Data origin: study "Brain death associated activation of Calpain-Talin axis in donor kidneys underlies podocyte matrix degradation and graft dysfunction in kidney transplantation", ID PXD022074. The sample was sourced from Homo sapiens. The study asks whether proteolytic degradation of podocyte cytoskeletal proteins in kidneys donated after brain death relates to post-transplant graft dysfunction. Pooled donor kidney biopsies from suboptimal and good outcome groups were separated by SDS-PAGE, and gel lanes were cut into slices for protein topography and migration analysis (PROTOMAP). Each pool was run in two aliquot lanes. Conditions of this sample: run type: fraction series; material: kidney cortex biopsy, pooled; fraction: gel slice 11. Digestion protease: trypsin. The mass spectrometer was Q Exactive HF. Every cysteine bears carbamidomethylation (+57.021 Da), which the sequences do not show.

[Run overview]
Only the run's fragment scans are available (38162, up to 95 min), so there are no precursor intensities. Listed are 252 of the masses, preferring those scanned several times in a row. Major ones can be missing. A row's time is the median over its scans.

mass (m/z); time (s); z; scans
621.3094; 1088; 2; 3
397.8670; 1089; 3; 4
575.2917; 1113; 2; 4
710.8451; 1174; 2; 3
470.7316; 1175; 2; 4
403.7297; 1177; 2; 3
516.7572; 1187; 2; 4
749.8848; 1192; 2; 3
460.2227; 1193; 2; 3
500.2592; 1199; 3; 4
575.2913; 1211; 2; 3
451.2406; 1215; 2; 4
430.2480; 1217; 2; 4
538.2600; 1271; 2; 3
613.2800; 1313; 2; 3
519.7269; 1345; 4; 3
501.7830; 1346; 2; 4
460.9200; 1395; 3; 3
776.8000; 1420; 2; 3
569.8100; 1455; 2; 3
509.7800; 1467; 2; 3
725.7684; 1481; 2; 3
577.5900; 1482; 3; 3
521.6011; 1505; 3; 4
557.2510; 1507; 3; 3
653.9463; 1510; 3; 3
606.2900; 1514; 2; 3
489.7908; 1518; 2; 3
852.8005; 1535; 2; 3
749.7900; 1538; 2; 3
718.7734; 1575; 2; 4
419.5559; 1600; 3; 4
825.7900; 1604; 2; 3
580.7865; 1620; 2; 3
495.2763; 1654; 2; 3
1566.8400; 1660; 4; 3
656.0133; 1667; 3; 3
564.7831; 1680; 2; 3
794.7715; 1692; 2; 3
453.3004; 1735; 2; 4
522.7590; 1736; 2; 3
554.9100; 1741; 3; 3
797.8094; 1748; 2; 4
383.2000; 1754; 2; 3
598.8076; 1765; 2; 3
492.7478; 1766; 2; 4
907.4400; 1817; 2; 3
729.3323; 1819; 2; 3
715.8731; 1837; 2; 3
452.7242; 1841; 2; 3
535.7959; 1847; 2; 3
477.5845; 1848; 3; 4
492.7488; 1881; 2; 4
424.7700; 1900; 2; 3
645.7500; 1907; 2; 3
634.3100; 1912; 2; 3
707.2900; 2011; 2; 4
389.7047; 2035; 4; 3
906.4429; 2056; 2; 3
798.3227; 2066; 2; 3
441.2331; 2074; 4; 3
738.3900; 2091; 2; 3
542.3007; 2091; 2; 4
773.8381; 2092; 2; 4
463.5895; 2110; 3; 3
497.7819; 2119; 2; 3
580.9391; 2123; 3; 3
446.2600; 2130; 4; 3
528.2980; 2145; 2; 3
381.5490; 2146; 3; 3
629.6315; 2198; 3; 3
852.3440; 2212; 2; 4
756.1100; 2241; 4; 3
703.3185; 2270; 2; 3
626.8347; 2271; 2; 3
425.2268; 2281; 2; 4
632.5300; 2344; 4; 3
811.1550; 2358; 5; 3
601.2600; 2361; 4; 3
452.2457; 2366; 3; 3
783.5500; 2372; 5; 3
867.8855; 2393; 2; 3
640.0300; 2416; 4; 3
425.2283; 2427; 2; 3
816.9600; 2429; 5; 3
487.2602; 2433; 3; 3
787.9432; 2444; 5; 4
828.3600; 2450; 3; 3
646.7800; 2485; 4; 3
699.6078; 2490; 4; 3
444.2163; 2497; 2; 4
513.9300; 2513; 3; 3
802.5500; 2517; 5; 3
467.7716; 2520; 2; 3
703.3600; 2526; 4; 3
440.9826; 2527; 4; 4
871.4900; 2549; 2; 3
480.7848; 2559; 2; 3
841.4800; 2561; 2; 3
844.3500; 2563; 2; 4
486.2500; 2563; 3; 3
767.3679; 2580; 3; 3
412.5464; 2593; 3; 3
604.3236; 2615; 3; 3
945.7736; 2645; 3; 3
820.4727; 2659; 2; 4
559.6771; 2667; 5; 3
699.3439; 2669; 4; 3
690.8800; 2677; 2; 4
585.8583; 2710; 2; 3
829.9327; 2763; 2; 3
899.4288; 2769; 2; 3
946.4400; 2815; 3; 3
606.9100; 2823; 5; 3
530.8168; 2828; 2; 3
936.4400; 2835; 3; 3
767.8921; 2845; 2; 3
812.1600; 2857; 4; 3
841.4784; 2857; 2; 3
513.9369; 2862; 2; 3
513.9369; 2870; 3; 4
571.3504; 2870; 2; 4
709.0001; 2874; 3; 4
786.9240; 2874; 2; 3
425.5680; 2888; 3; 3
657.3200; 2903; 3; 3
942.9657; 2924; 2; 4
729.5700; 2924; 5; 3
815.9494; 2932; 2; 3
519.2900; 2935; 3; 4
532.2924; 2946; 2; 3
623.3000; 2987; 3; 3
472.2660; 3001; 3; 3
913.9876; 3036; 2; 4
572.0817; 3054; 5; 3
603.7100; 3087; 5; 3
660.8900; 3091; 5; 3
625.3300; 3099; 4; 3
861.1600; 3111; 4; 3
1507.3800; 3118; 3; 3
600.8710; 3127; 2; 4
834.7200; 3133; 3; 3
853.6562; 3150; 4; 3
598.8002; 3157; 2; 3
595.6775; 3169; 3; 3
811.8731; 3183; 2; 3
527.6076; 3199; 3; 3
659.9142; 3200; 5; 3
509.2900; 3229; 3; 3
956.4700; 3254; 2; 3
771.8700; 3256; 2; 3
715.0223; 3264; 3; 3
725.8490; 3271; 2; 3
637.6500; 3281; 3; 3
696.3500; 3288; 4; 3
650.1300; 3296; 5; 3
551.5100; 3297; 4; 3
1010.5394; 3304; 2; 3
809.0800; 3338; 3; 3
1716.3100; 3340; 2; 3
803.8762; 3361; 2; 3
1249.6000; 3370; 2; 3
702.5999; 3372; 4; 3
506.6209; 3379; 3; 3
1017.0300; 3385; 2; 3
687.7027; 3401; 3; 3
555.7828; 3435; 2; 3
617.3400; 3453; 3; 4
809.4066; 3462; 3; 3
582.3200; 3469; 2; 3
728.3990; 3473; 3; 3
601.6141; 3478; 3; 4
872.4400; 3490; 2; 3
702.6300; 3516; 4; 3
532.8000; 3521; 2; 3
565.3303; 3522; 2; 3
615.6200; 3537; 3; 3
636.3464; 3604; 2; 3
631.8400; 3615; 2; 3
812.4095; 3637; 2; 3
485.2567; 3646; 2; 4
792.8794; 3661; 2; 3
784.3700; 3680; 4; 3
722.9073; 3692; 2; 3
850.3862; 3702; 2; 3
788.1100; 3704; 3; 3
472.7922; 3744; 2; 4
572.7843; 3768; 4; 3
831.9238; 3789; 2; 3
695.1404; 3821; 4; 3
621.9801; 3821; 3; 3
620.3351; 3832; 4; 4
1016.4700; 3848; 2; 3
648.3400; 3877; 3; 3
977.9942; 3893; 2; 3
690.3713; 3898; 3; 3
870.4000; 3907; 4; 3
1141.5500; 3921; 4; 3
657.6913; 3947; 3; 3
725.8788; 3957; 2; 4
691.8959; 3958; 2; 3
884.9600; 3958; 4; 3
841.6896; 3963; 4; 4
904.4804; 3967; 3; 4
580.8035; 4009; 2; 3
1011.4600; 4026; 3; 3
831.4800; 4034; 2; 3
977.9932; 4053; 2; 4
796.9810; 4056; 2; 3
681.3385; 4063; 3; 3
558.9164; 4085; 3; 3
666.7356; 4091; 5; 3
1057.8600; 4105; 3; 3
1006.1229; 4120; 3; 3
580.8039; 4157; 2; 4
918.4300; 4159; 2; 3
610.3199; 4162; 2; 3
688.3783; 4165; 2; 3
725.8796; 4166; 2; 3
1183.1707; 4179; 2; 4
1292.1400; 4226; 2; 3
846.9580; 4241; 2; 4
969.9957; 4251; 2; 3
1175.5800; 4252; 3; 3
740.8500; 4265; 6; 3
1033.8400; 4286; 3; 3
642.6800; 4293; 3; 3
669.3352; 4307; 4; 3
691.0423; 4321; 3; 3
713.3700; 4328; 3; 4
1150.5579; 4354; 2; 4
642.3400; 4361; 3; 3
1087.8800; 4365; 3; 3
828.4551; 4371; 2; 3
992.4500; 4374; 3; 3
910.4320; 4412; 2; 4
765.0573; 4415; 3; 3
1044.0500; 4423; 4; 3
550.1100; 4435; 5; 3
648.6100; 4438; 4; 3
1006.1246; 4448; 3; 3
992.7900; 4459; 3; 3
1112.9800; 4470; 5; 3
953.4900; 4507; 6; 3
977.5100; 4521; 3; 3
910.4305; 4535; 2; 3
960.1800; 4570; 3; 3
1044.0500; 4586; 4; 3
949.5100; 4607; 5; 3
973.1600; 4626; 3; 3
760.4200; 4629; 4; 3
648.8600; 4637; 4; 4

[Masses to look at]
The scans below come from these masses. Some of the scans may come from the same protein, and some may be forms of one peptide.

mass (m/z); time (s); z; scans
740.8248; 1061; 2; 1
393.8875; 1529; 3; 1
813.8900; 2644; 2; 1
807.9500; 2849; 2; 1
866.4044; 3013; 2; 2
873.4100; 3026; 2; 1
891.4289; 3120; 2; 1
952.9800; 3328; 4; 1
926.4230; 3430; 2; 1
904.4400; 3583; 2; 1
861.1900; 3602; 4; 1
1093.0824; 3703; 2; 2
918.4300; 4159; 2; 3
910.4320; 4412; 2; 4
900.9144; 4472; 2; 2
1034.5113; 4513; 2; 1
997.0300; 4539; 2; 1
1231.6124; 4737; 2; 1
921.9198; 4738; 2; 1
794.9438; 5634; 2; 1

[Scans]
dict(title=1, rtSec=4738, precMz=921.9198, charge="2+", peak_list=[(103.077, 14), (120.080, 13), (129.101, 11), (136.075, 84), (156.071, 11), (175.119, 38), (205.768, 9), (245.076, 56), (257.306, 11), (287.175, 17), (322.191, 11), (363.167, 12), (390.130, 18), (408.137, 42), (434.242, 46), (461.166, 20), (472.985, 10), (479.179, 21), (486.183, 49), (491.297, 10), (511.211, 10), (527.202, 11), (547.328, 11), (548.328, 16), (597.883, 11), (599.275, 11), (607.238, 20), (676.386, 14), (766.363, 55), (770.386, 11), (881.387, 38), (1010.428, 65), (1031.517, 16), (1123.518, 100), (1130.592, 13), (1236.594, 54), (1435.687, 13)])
Possible sequences:
  (ac)-SDYAQLLEDMQNAFR, probability 0.55
Protein: V-type proton ATPase catalytic subunit A (ATP6V1A, P38606), if the peptide is right
Assignments:
175.119	y1 +R
322.191	y2 +F
766.363	y6
881.387	y7 +D
1010.428	y8 +E
1123.518	y9 +L
1236.594	y10 +L
1435.687	y12 +AQ
245.076	b2 +(ac)-SD
408.137	b3 +Y
479.179	b4 +A
607.238	b5 +Q
390.130	b3-18
461.166	b4-18
363.167	internal YAQ
120.080	Imm-F
136.075	Imm-Y

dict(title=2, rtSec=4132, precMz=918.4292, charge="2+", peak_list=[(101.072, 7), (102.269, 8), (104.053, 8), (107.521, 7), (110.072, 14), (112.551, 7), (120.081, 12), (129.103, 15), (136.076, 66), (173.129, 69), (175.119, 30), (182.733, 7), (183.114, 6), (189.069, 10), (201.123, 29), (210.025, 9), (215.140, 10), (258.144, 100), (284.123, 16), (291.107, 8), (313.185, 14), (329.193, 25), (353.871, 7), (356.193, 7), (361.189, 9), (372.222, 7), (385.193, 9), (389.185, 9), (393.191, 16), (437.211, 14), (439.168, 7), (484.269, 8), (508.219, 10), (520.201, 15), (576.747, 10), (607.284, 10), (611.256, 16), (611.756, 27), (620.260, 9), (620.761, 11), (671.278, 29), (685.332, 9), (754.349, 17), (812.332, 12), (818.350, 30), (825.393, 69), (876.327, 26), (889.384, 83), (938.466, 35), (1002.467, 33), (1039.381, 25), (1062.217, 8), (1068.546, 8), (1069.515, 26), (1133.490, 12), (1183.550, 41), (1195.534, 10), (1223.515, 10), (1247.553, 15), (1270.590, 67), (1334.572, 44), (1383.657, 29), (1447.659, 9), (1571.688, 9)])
Possible sequences:
  TVGMLSNMIAFYDM(ox)AR, probability 0.99
Protein: V-type proton ATPase catalytic subunit A (ATP6V1A, P38606)
Assignments:
175.119	y1 +R
393.191	y3 +M(ox)A
508.219	y4 +D
671.278	y5 +Y
818.350	y6 +F
889.384	y7 +A
1002.467	y8 +I
1133.490	y9 +M
1247.553	y10 +N
1334.572	y11 +S
1447.659	y12 +L
201.123	b2 +TV
258.144	b3 +G
389.185	b4 +M
329.193	y3-64
607.284	y5-64
754.349	y6-64
825.393	y7-64
938.466	y8-64
1069.515	y9-64
1183.550	y10-64
1270.590	y11-64
183.114	b2-18
685.332	b7-18
173.129	a2
361.189	a4
189.069	internal GM
104.053	Imm-M
120.081	Imm-F
136.076	Imm-Y

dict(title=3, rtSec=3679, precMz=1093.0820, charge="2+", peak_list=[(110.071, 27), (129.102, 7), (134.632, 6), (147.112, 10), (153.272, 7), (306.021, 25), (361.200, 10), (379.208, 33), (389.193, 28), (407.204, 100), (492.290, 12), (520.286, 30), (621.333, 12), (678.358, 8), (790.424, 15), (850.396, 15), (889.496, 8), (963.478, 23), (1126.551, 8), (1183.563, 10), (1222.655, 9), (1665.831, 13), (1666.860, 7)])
Possible sequences:
  (+26)-VGSHITGGDIYGIVSENSLIK, probability 0.85
Protein: V-type proton ATPase catalytic subunit A (ATP6V1A, P38606)
Assignments:
147.112	y1 +K
790.424	y7
889.496	y8 +V
1222.655	y11 +YGI
407.204	b4
520.286	b5 +I
621.333	b6 +T
678.358	b7 +G
850.396	b9 +GD
963.478	b10 +I
1126.551	b11 +Y
1183.563	b12 +G
129.102	y1-18
389.193	b4-18
379.208	a4
492.290	a5
110.071	Imm-H

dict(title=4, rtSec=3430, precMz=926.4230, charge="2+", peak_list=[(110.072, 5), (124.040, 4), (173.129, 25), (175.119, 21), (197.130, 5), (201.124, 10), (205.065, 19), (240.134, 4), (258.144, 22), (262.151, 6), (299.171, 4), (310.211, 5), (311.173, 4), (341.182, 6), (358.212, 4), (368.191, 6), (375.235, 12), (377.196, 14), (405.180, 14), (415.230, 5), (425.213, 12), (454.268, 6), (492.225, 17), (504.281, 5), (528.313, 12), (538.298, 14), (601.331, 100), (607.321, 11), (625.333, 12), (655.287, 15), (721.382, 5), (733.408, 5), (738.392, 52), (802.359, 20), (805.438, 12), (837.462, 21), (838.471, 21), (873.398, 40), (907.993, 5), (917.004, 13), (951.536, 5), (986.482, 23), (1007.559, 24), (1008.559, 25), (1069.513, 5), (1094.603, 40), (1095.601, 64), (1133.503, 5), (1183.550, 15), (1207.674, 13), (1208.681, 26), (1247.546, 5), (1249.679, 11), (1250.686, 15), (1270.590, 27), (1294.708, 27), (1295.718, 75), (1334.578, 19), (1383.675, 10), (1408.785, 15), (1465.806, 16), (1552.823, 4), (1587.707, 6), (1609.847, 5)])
Compared with scan 2, this peptide measures about 15.99 Da heavier. Recurring here: that scan's b2, b3, y1, y9, y10 and y11. Shifted by that mass: that scan's b4 to 405.180.
Possible sequences:
  TVGM(ox)LSNM(ox)IAFYDMAR, probability 0.99
Protein: V-type proton ATPase catalytic subunit A (ATP6V1A, P38606)
Assignments:
175.119	y1 +R
377.196	y3 +MA
492.225	y4 +D
655.287	y5 +Y
802.359	y6 +F
873.398	y7 +A
986.482	y8 +I
1133.503	y9 +M(ox)
1247.546	y10 +N
1334.578	y11 +S
201.124	b2 +TV
258.144	b3 +G
405.180	b4 +M(ox)
1069.513	y9-64
1183.550	y10-64
1270.590	y11-64
1383.675	y12-64
240.134	b3-18
341.182	b4-64
454.268	b5-64
173.129	a2

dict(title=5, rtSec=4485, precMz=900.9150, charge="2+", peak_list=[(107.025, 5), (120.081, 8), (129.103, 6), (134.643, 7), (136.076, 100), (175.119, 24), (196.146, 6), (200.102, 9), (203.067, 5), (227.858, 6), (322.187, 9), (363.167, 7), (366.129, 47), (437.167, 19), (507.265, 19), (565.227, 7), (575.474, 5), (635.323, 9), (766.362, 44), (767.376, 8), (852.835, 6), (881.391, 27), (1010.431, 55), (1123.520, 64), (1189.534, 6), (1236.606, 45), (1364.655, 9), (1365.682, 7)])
Possible sequences:
  SDYAQLLEDMQNAFR, probability 0.99
Protein: V-type proton ATPase catalytic subunit A (ATP6V1A, P38606)
Assignments:
175.119	y1 +R
322.187	y2 +F
507.265	y4 +NA
635.323	y5 +Q
766.362	y6 +M
881.391	y7 +D
1010.431	y8 +E
1123.520	y9 +L
1236.606	y10 +L
1364.655	y11 +Q
203.067	b2 +SD
366.129	b3 +Y
437.167	b4 +A
565.227	b5 +Q
200.102	internal AQ
363.167	internal YAQ
120.081	Imm-F
136.076	Imm-Y

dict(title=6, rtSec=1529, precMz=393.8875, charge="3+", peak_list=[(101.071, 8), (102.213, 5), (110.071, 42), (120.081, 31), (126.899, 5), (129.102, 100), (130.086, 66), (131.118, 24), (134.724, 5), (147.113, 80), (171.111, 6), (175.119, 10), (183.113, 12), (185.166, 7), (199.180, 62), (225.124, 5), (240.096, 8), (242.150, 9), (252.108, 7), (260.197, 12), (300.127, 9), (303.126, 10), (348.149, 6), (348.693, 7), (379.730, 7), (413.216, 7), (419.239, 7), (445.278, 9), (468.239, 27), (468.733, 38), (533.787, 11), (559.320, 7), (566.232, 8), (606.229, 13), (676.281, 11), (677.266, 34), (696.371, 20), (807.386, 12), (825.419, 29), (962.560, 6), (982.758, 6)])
Possible sequences:
  LLQEHNNALK, probability 0.99
Protein: Optineurin (OPTN, Q96CV9)
Assignments:
147.113	y1 +K
260.197	y2 +L
445.278	y4 +NA
559.320	y5 +N
696.371	y6 +H
348.693	y6(2+)
825.419	y7 +E
413.216	y7(2+)
533.787	y9(2+) +LQ
129.102	y1-18
130.086	y1-17
468.239	y8-18(2+)
468.733	y8-17(2+)
199.180	a2
242.150	internal LQ
252.108	internal HN
101.071	Imm-Q
110.071	Imm-H

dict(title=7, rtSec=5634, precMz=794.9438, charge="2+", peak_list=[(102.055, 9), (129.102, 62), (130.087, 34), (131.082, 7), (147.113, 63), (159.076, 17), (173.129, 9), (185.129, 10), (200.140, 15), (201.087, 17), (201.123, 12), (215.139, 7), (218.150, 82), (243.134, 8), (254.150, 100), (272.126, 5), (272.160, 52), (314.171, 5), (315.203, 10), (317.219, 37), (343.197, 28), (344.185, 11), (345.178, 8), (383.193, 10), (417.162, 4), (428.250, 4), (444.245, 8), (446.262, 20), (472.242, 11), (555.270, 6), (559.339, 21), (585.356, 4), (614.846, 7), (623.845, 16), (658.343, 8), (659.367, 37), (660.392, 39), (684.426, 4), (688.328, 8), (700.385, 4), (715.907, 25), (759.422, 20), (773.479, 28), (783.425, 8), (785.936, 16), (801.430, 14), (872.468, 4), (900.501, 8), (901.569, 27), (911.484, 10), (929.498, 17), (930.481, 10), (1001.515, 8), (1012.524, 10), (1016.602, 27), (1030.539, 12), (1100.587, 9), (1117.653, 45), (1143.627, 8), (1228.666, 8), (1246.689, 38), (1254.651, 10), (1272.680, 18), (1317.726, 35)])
Possible sequences:
  ASLAETDKITLEVAK, probability 0.99
Protein: V-type proton ATPase catalytic subunit A (ATP6V1A, P38606)
Assignments:
147.113	y1 +K
218.150	y2 +A
317.219	y3 +V
446.262	y4 +E
559.339	y5 +L
660.392	y6 +T
773.479	y7 +I
901.569	y8 +K
1016.602	y9 +D
1117.653	y10 +T
1246.689	y11 +E
623.845	y11(2+)
1317.726	y12 +A
659.367	y12(2+)
715.907	y13(2+) +L
759.422	y14(2+) +S
159.076	b2 +AS
272.160	b3 +L
343.197	b4 +A
472.242	b5 +E
929.498	b9
1030.539	b10 +T
1143.627	b11 +L
1272.680	b12 +E
129.102	y1-18
130.087	y1-17
200.140	y2-18
201.123	y2-17
428.250	y4-18
1228.666	y11-18
614.846	y11-18(2+)
254.150	b3-18
555.270	b6-18
911.484	b9-18
1012.524	b10-18
1254.651	b12-18
131.082	a2
315.203	a4
444.245	a5
785.936	precursor-18(2+)
185.129	internal LA
201.087	internal AE
215.139	internal IT
243.134	internal LE
314.171	internal LAE
345.178	internal TDK
417.162	internal AETD
102.055	Imm-E

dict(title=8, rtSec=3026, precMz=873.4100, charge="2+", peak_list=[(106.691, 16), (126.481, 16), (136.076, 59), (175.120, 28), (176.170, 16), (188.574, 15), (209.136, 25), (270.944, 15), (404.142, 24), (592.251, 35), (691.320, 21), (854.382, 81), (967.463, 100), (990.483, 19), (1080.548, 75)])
Possible sequences:
  YSNSDVIIYVGCGE(me)R, probability 0.35
Protein: V-type proton ATPase catalytic subunit A (ATP6V1A, P38606), if the peptide is right
Assignments:
175.120	y1 +R
592.251	y5
691.320	y6 +V
854.382	y7 +Y
967.463	y8 +I
1080.548	y9 +I
404.142	internal SNSD
136.076	Imm-Y

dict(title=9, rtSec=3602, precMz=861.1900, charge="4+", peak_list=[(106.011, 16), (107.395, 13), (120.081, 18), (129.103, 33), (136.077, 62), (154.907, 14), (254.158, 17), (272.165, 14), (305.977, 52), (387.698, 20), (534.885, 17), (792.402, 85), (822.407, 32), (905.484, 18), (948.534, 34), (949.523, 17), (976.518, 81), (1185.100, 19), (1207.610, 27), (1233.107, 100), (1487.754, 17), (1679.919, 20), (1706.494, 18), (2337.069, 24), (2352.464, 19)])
Possible sequences:
  NRGTVTYIAPPGNYDTSDVVLELEFEGVKEK selected as M+1, probability 0.60
Protein: V-type proton ATPase catalytic subunit A (ATP6V1A, P38606), if the peptide is right
Assignments:
1207.610	y10
1233.107	y22(2+)
822.407	y22(3+)
136.077	b2(2+) +NR
792.402	b7
905.484	b8 +I
976.518	b9 +A
129.103	y1-18
272.165	y5-17(2+)
387.698	b7-18(2+)
120.081	Imm-F

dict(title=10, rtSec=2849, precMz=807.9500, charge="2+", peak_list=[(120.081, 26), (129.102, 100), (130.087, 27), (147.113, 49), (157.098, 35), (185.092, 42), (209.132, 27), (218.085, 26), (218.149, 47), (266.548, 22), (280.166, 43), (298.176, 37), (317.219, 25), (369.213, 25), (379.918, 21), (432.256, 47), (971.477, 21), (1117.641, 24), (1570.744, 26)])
Against scan 7, the neutral mass is about 26.01 Da heavier. Recurring here: that scan's y1, y2, y3 and y10. Moved by the same mass: that scan's b2 to 185.092, b3 to 298.176, b4 to 369.213.
Possible sequences:
  (+26)-ASLAETDKITLEVAK, probability 0.85
Protein: V-type proton ATPase catalytic subunit A (ATP6V1A, P38606)
Assignments:
147.113	y1 +K
218.149	y2 +A
317.219	y3 +V
1117.641	y10
185.092	b2 +(+26)-AS
298.176	b3 +L
369.213	b4 +A
129.102	y1-18
130.087	y1-17
280.166	b3-18
157.098	a2

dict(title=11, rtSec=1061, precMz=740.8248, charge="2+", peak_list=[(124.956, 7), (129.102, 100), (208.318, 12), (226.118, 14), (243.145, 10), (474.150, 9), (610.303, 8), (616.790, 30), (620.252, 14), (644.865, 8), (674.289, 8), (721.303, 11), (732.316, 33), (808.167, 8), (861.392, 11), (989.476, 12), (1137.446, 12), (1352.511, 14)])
Possible sequences:
  KNTGTEETKQDDD, probability 0.99
Protein: Guanylate cyclase soluble subunit beta-1 (GUCY1B1, Q02153)
Assignments:
620.252	y5
721.303	y6 +T
1137.446	y10
243.145	b2 +KN
861.392	b8
989.476	b9 +K
616.790	b11(2+) +QD
474.150	y4-18
226.118	b2-17
732.316	precursor-17(2+)

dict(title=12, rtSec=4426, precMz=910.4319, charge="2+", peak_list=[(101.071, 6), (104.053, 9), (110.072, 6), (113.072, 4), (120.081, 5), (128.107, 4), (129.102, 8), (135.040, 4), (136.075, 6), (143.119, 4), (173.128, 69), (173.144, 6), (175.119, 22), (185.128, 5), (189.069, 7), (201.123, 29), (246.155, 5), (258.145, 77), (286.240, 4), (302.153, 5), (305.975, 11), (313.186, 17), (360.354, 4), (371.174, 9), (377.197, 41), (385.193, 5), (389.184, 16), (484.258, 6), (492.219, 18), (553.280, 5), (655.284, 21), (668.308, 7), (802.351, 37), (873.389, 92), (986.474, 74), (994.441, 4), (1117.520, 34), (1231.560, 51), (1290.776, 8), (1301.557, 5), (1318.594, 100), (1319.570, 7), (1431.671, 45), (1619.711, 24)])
Relative to scan 2, the neutral mass is about 15.99 Da lighter. Shared peaks include scan 2's b2, b3, b4 and y1. Moved by the same mass: scan 2's y3 to 377.197, y4 to 492.219, y5 to 655.284, y6 to 802.351, y7 to 873.389.
Possible sequences:
  TVGMLSNMIAFYDMAR, probability 0.99
Protein: V-type proton ATPase catalytic subunit A (ATP6V1A, P38606)
Assignments:
175.119	y1 +R
246.155	y2 +A
377.197	y3 +M
492.219	y4 +D
655.284	y5 +Y
802.351	y6 +F
873.389	y7 +A
986.474	y8 +I
1117.520	y9 +M
1231.560	y10 +N
1318.594	y11 +S
1431.671	y12 +L
201.123	b2 +TV
258.145	b3 +G
389.184	b4 +M
1301.557	y11-17
371.174	b4-18
484.258	b5-18
173.128	a2
185.128	internal IA
189.069	internal GM
302.153	internal GML
104.053	Imm-M
120.081	Imm-F
136.075	Imm-Y

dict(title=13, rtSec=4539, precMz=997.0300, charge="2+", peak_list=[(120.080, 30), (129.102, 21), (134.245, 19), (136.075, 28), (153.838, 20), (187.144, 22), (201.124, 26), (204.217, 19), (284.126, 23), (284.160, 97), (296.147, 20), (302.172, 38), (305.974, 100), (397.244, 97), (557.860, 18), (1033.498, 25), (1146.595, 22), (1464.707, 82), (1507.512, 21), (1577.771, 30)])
Possible sequences: unidentified

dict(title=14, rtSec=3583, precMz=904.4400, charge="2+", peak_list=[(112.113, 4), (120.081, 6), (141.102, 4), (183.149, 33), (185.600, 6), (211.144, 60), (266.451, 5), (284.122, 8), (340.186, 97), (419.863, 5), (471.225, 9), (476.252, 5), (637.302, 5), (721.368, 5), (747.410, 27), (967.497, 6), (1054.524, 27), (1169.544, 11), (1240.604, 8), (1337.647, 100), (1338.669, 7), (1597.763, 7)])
Possible sequences:
  (+26)-LAEMPADSGYPAYLGAR, probability 0.85
Protein: V-type proton ATPase catalytic subunit A (ATP6V1A, P38606)
Assignments:
747.410	y7
967.497	y9 +GY
1054.524	y10 +S
1169.544	y11 +D
1240.604	y12 +A
1337.647	y13 +P
1597.763	y15 +EM
211.144	b2 +(+26)-LA
340.186	b3 +E
471.225	b4 +M
112.113	a1
183.149	a2
284.122	internal PAD

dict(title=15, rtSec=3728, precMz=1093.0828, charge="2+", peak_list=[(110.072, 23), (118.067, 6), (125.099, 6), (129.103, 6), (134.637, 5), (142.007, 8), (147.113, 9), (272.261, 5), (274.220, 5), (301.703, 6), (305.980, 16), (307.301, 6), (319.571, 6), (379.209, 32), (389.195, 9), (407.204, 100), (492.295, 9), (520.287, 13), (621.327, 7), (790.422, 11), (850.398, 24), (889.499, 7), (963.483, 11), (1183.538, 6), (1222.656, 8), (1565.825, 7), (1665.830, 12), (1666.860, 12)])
Possible sequences:
  (+26)-VGSHITGGDIYGIVSENSLIK, probability 0.40
Protein: V-type proton ATPase catalytic subunit A (ATP6V1A, P38606), if the peptide is right
Assignments:
147.113	y1 +K
790.422	y7
889.499	y8 +V
1222.656	y11 +YGI
1665.830	y16
407.204	b4
520.287	b5 +I
621.327	b6 +T
850.398	b9 +GGD
963.483	b10 +I
129.103	y1-18
389.195	b4-18
379.209	a4
110.072	Imm-H

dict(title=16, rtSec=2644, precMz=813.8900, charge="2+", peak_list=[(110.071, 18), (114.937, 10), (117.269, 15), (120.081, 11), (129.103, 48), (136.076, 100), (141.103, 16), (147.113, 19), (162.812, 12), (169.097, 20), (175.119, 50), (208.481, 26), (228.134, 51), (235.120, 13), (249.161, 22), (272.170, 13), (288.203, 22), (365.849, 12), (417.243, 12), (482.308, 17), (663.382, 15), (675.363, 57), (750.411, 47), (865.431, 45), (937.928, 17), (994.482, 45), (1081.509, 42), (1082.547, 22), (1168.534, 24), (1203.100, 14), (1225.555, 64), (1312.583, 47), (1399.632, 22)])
Possible sequences:
  LNSSGSSEDSFVEIR, probability 0.90
Protein: Optineurin (OPTN, Q96CV9)
Assignments:
175.119	y1 +R
288.203	y2 +I
417.243	y3 +E
663.382	y5 +FV
750.411	y6 +S
865.431	y7 +D
994.482	y8 +E
1081.509	y9 +S
1168.534	y10 +S
1225.555	y11 +G
1312.583	y12 +S
1399.632	y13 +S
228.134	b2 +LN
120.081	Imm-F

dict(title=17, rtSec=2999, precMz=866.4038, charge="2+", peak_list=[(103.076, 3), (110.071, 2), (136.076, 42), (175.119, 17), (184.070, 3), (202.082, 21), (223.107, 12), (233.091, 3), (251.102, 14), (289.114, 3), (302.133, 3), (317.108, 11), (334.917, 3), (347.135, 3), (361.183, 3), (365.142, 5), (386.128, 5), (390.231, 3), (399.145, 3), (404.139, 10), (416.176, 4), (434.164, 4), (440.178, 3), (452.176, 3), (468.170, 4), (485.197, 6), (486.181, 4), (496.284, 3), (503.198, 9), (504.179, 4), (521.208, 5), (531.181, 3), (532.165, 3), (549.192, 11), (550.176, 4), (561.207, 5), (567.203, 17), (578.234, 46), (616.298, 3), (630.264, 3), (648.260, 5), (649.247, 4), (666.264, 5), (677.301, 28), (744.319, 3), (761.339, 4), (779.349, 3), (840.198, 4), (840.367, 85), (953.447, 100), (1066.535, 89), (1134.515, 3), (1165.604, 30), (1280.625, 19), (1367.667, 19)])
Possible sequences:
  YSNSDVIIYVGCGER, probability 0.99
Protein: V-type proton ATPase catalytic subunit A (ATP6V1A, P38606)
Assignments:
175.119	y1 +R
361.183	y3 +GE
521.208	y4 +C
578.234	y5 +G
677.301	y6 +V
840.367	y7 +Y
953.447	y8 +I
1066.535	y9 +I
1165.604	y10 +V
1280.625	y11 +D
1367.667	y12 +S
251.102	b2 +YS
365.142	b3 +N
452.176	b4 +S
567.203	b5 +D
666.264	b6 +V
779.349	b7 +I
503.198	y4-18
504.179	y4-17
561.207	y5-17
233.091	b2-18
347.135	b3-18
434.164	b4-18
549.192	b5-18
550.176	b5-17
648.260	b6-18
649.247	b6-17
761.339	b7-18
223.107	a2
184.070	internal SN-18
202.082	internal SN
289.114	internal SNS
302.133	internal SDV
317.108	internal NSD
404.139	internal SNSD
416.176	internal NSDV
136.076	Imm-Y

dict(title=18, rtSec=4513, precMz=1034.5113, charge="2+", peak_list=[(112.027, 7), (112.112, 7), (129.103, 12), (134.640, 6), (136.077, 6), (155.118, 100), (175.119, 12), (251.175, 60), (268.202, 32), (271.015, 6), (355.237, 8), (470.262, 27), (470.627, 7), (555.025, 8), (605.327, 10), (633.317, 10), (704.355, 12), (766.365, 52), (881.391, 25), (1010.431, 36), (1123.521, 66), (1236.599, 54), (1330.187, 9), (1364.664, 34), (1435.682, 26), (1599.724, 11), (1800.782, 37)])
Relative to scan 5, the neutral mass is about 267.19 Da heavier. Recurring here: that scan's y1, y6, y7, y8, y9, y10 and y11. Shifted by that mass: that scan's b2 to 470.262 (b4 here), b3 to 633.317 (b5 here), b4 to 704.355 (b6 here).
Possible sequences:
  (+26)-IKSDYAQLLEDMQNAFR, probability 0.85
Protein: V-type proton ATPase catalytic subunit A (ATP6V1A, P38606)
Assignments:
175.119	y1 +R
766.365	y6
881.391	y7 +D
1010.431	y8 +E
1123.521	y9 +L
1236.599	y10 +L
1364.664	y11 +Q
1435.682	y12 +A
268.202	b2 +(+26)-IK
355.237	b3 +S
470.262	b4 +D
633.317	b5 +Y
704.355	b6 +A
251.175	b2-17
112.112	a1
605.327	a5
136.077	Imm-Y

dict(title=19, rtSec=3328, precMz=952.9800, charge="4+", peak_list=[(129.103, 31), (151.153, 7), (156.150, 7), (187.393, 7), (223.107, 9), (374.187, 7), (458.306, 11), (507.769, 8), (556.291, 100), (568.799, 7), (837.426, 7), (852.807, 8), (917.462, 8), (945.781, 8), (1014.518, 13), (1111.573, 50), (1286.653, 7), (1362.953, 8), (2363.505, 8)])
Possible sequences: unidentified

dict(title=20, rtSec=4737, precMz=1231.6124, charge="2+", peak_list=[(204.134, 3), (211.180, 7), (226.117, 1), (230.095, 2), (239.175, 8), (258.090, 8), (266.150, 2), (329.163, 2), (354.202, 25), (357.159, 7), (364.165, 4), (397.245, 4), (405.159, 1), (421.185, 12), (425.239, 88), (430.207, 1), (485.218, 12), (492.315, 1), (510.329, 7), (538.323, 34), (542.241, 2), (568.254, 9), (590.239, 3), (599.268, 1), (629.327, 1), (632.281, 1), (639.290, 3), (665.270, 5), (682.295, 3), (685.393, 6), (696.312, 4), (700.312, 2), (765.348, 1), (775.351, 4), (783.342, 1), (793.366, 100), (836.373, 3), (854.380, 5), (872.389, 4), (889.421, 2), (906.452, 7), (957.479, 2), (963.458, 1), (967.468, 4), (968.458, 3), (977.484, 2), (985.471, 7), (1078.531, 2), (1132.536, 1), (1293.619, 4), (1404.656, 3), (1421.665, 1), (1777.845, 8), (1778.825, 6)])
Possible sequences:
  (+26)-VLDALFPCVQGGTTAIPGAFGCGK, probability 0.90
Protein: V-type proton ATPase catalytic subunit A (ATP6V1A, P38606)
Assignments:
204.134	y2 +GK
364.165	y3 +C
421.185	y4 +G
568.254	y5 +F
639.290	y6 +A
696.312	y7 +G
793.366	y8 +P
906.452	y9 +I
977.484	y10 +A
1078.531	y11 +T
1293.619	y14 +GGT
1777.845	y18
889.421	y18(2+)
239.175	b2 +(+26)-VL
354.202	b3 +D
425.239	b4 +A
538.323	b5 +L
685.393	b6 +F
1404.656	y15-17
211.180	a2
397.245	a4
510.329	a5
226.117	internal PGA
230.095	internal PC-28
258.090	internal PC
357.159	internal PCV
405.159	internal FPC
430.207	internal PGAFG
485.218	internal PCVQ
542.241	internal PCVQG
590.239	internal PGAFGC

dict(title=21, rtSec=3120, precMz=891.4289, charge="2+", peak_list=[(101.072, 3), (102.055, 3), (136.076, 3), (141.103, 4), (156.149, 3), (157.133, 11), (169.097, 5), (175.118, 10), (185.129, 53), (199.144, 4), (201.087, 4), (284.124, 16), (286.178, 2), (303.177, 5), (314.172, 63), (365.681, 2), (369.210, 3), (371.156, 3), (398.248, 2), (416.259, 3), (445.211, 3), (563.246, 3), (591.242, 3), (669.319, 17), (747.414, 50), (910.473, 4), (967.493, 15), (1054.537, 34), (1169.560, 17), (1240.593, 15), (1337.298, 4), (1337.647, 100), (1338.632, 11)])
Relative to scan 14, this peptide measures about 26.02 Da lighter. Recurring here: scan 14's y7, y9, y10, y11, y12 and y13. Moved by the same mass: that scan's b2 to 185.129, b3 to 314.172, b4 to 445.211.
Possible sequences:
  LAEMPADSGYPAYLGAR, probability 0.99
Protein: V-type proton ATPase catalytic subunit A (ATP6V1A, P38606)
Assignments:
175.118	y1 +R
303.177	y3 +GA
416.259	y4 +L
747.414	y7 +PAY
910.473	y8 +Y
967.493	y9 +G
1054.537	y10 +S
1169.560	y11 +D
1240.593	y12 +A
1337.647	y13 +P
669.319	y13(2+)
185.129	b2 +LA
314.172	b3 +E
445.211	b4 +M
398.248	y4-18
157.133	a2
286.178	a3
141.103	internal PA-28
169.097	internal PA
201.087	internal AE
284.124	internal PAD
371.156	internal PADS
591.242	internal PADSGY
102.055	Imm-E
136.076	Imm-Y

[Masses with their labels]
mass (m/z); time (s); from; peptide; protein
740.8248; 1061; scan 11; KNTGTEETKQDDD; GUCY1B1
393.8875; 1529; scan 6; LLQEHNNALK; OPTN
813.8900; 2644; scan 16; LNSSGSSEDSFVEIR; OPTN
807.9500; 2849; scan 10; (+26)-ASLAETDKITLEVAK; ATP6V1A
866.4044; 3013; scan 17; YSNSDVIIYVGCGER; ATP6V1A
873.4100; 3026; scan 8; YSNSDVIIYVGCGE(me)R (only a guess); ATP6V1A, if the peptide is right
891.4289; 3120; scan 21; LAEMPADSGYPAYLGAR; ATP6V1A
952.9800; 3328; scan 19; unknown; -
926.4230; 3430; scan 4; TVGM(ox)LSNM(ox)IAFYDMAR; ATP6V1A
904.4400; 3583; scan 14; (+26)-LAEMPADSGYPAYLGAR; ATP6V1A
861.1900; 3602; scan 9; NRGTVTYIAPPGNYDTSDVVLELEFEGVKEK selected as M+1 (uncertain); ATP6V1A, if the peptide is right
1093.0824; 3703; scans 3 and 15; (+26)-VGSHITGGDIYGIVSENSLIK; ATP6V1A
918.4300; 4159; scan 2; TVGMLSNMIAFYDM(ox)AR; ATP6V1A
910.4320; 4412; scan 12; TVGMLSNMIAFYDMAR; ATP6V1A
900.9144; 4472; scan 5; SDYAQLLEDMQNAFR; ATP6V1A
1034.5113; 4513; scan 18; (+26)-IKSDYAQLLEDMQNAFR; ATP6V1A
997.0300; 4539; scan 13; unknown; -
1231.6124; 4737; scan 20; (+26)-VLDALFPCVQGGTTAIPGAFGCGK; ATP6V1A
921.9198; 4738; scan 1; (ac)-SDYAQLLEDMQNAFR (uncertain); ATP6V1A, if the peptide is right
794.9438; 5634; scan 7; ASLAETDKITLEVAK; ATP6V1A

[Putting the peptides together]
- Scans 2, 3, 4, 5, 7, 10, 12, 14, 17, 18, 20 and 21: 8 peptides of V-type proton ATPase catalytic subunit A (ATP6V1A, P38606). These scans cover residues 143-163, 233-256, 266-280, 365-381, 499-513, 537-552 and 597-613 of its 617 residues. Scans 1, 8, 9 and 15 may belong here too.
- Scans 6 and 16: 2 peptides of Optineurin (OPTN, Q96CV9). These scans cover residues 168-182 and 396-405 of its 577 residues.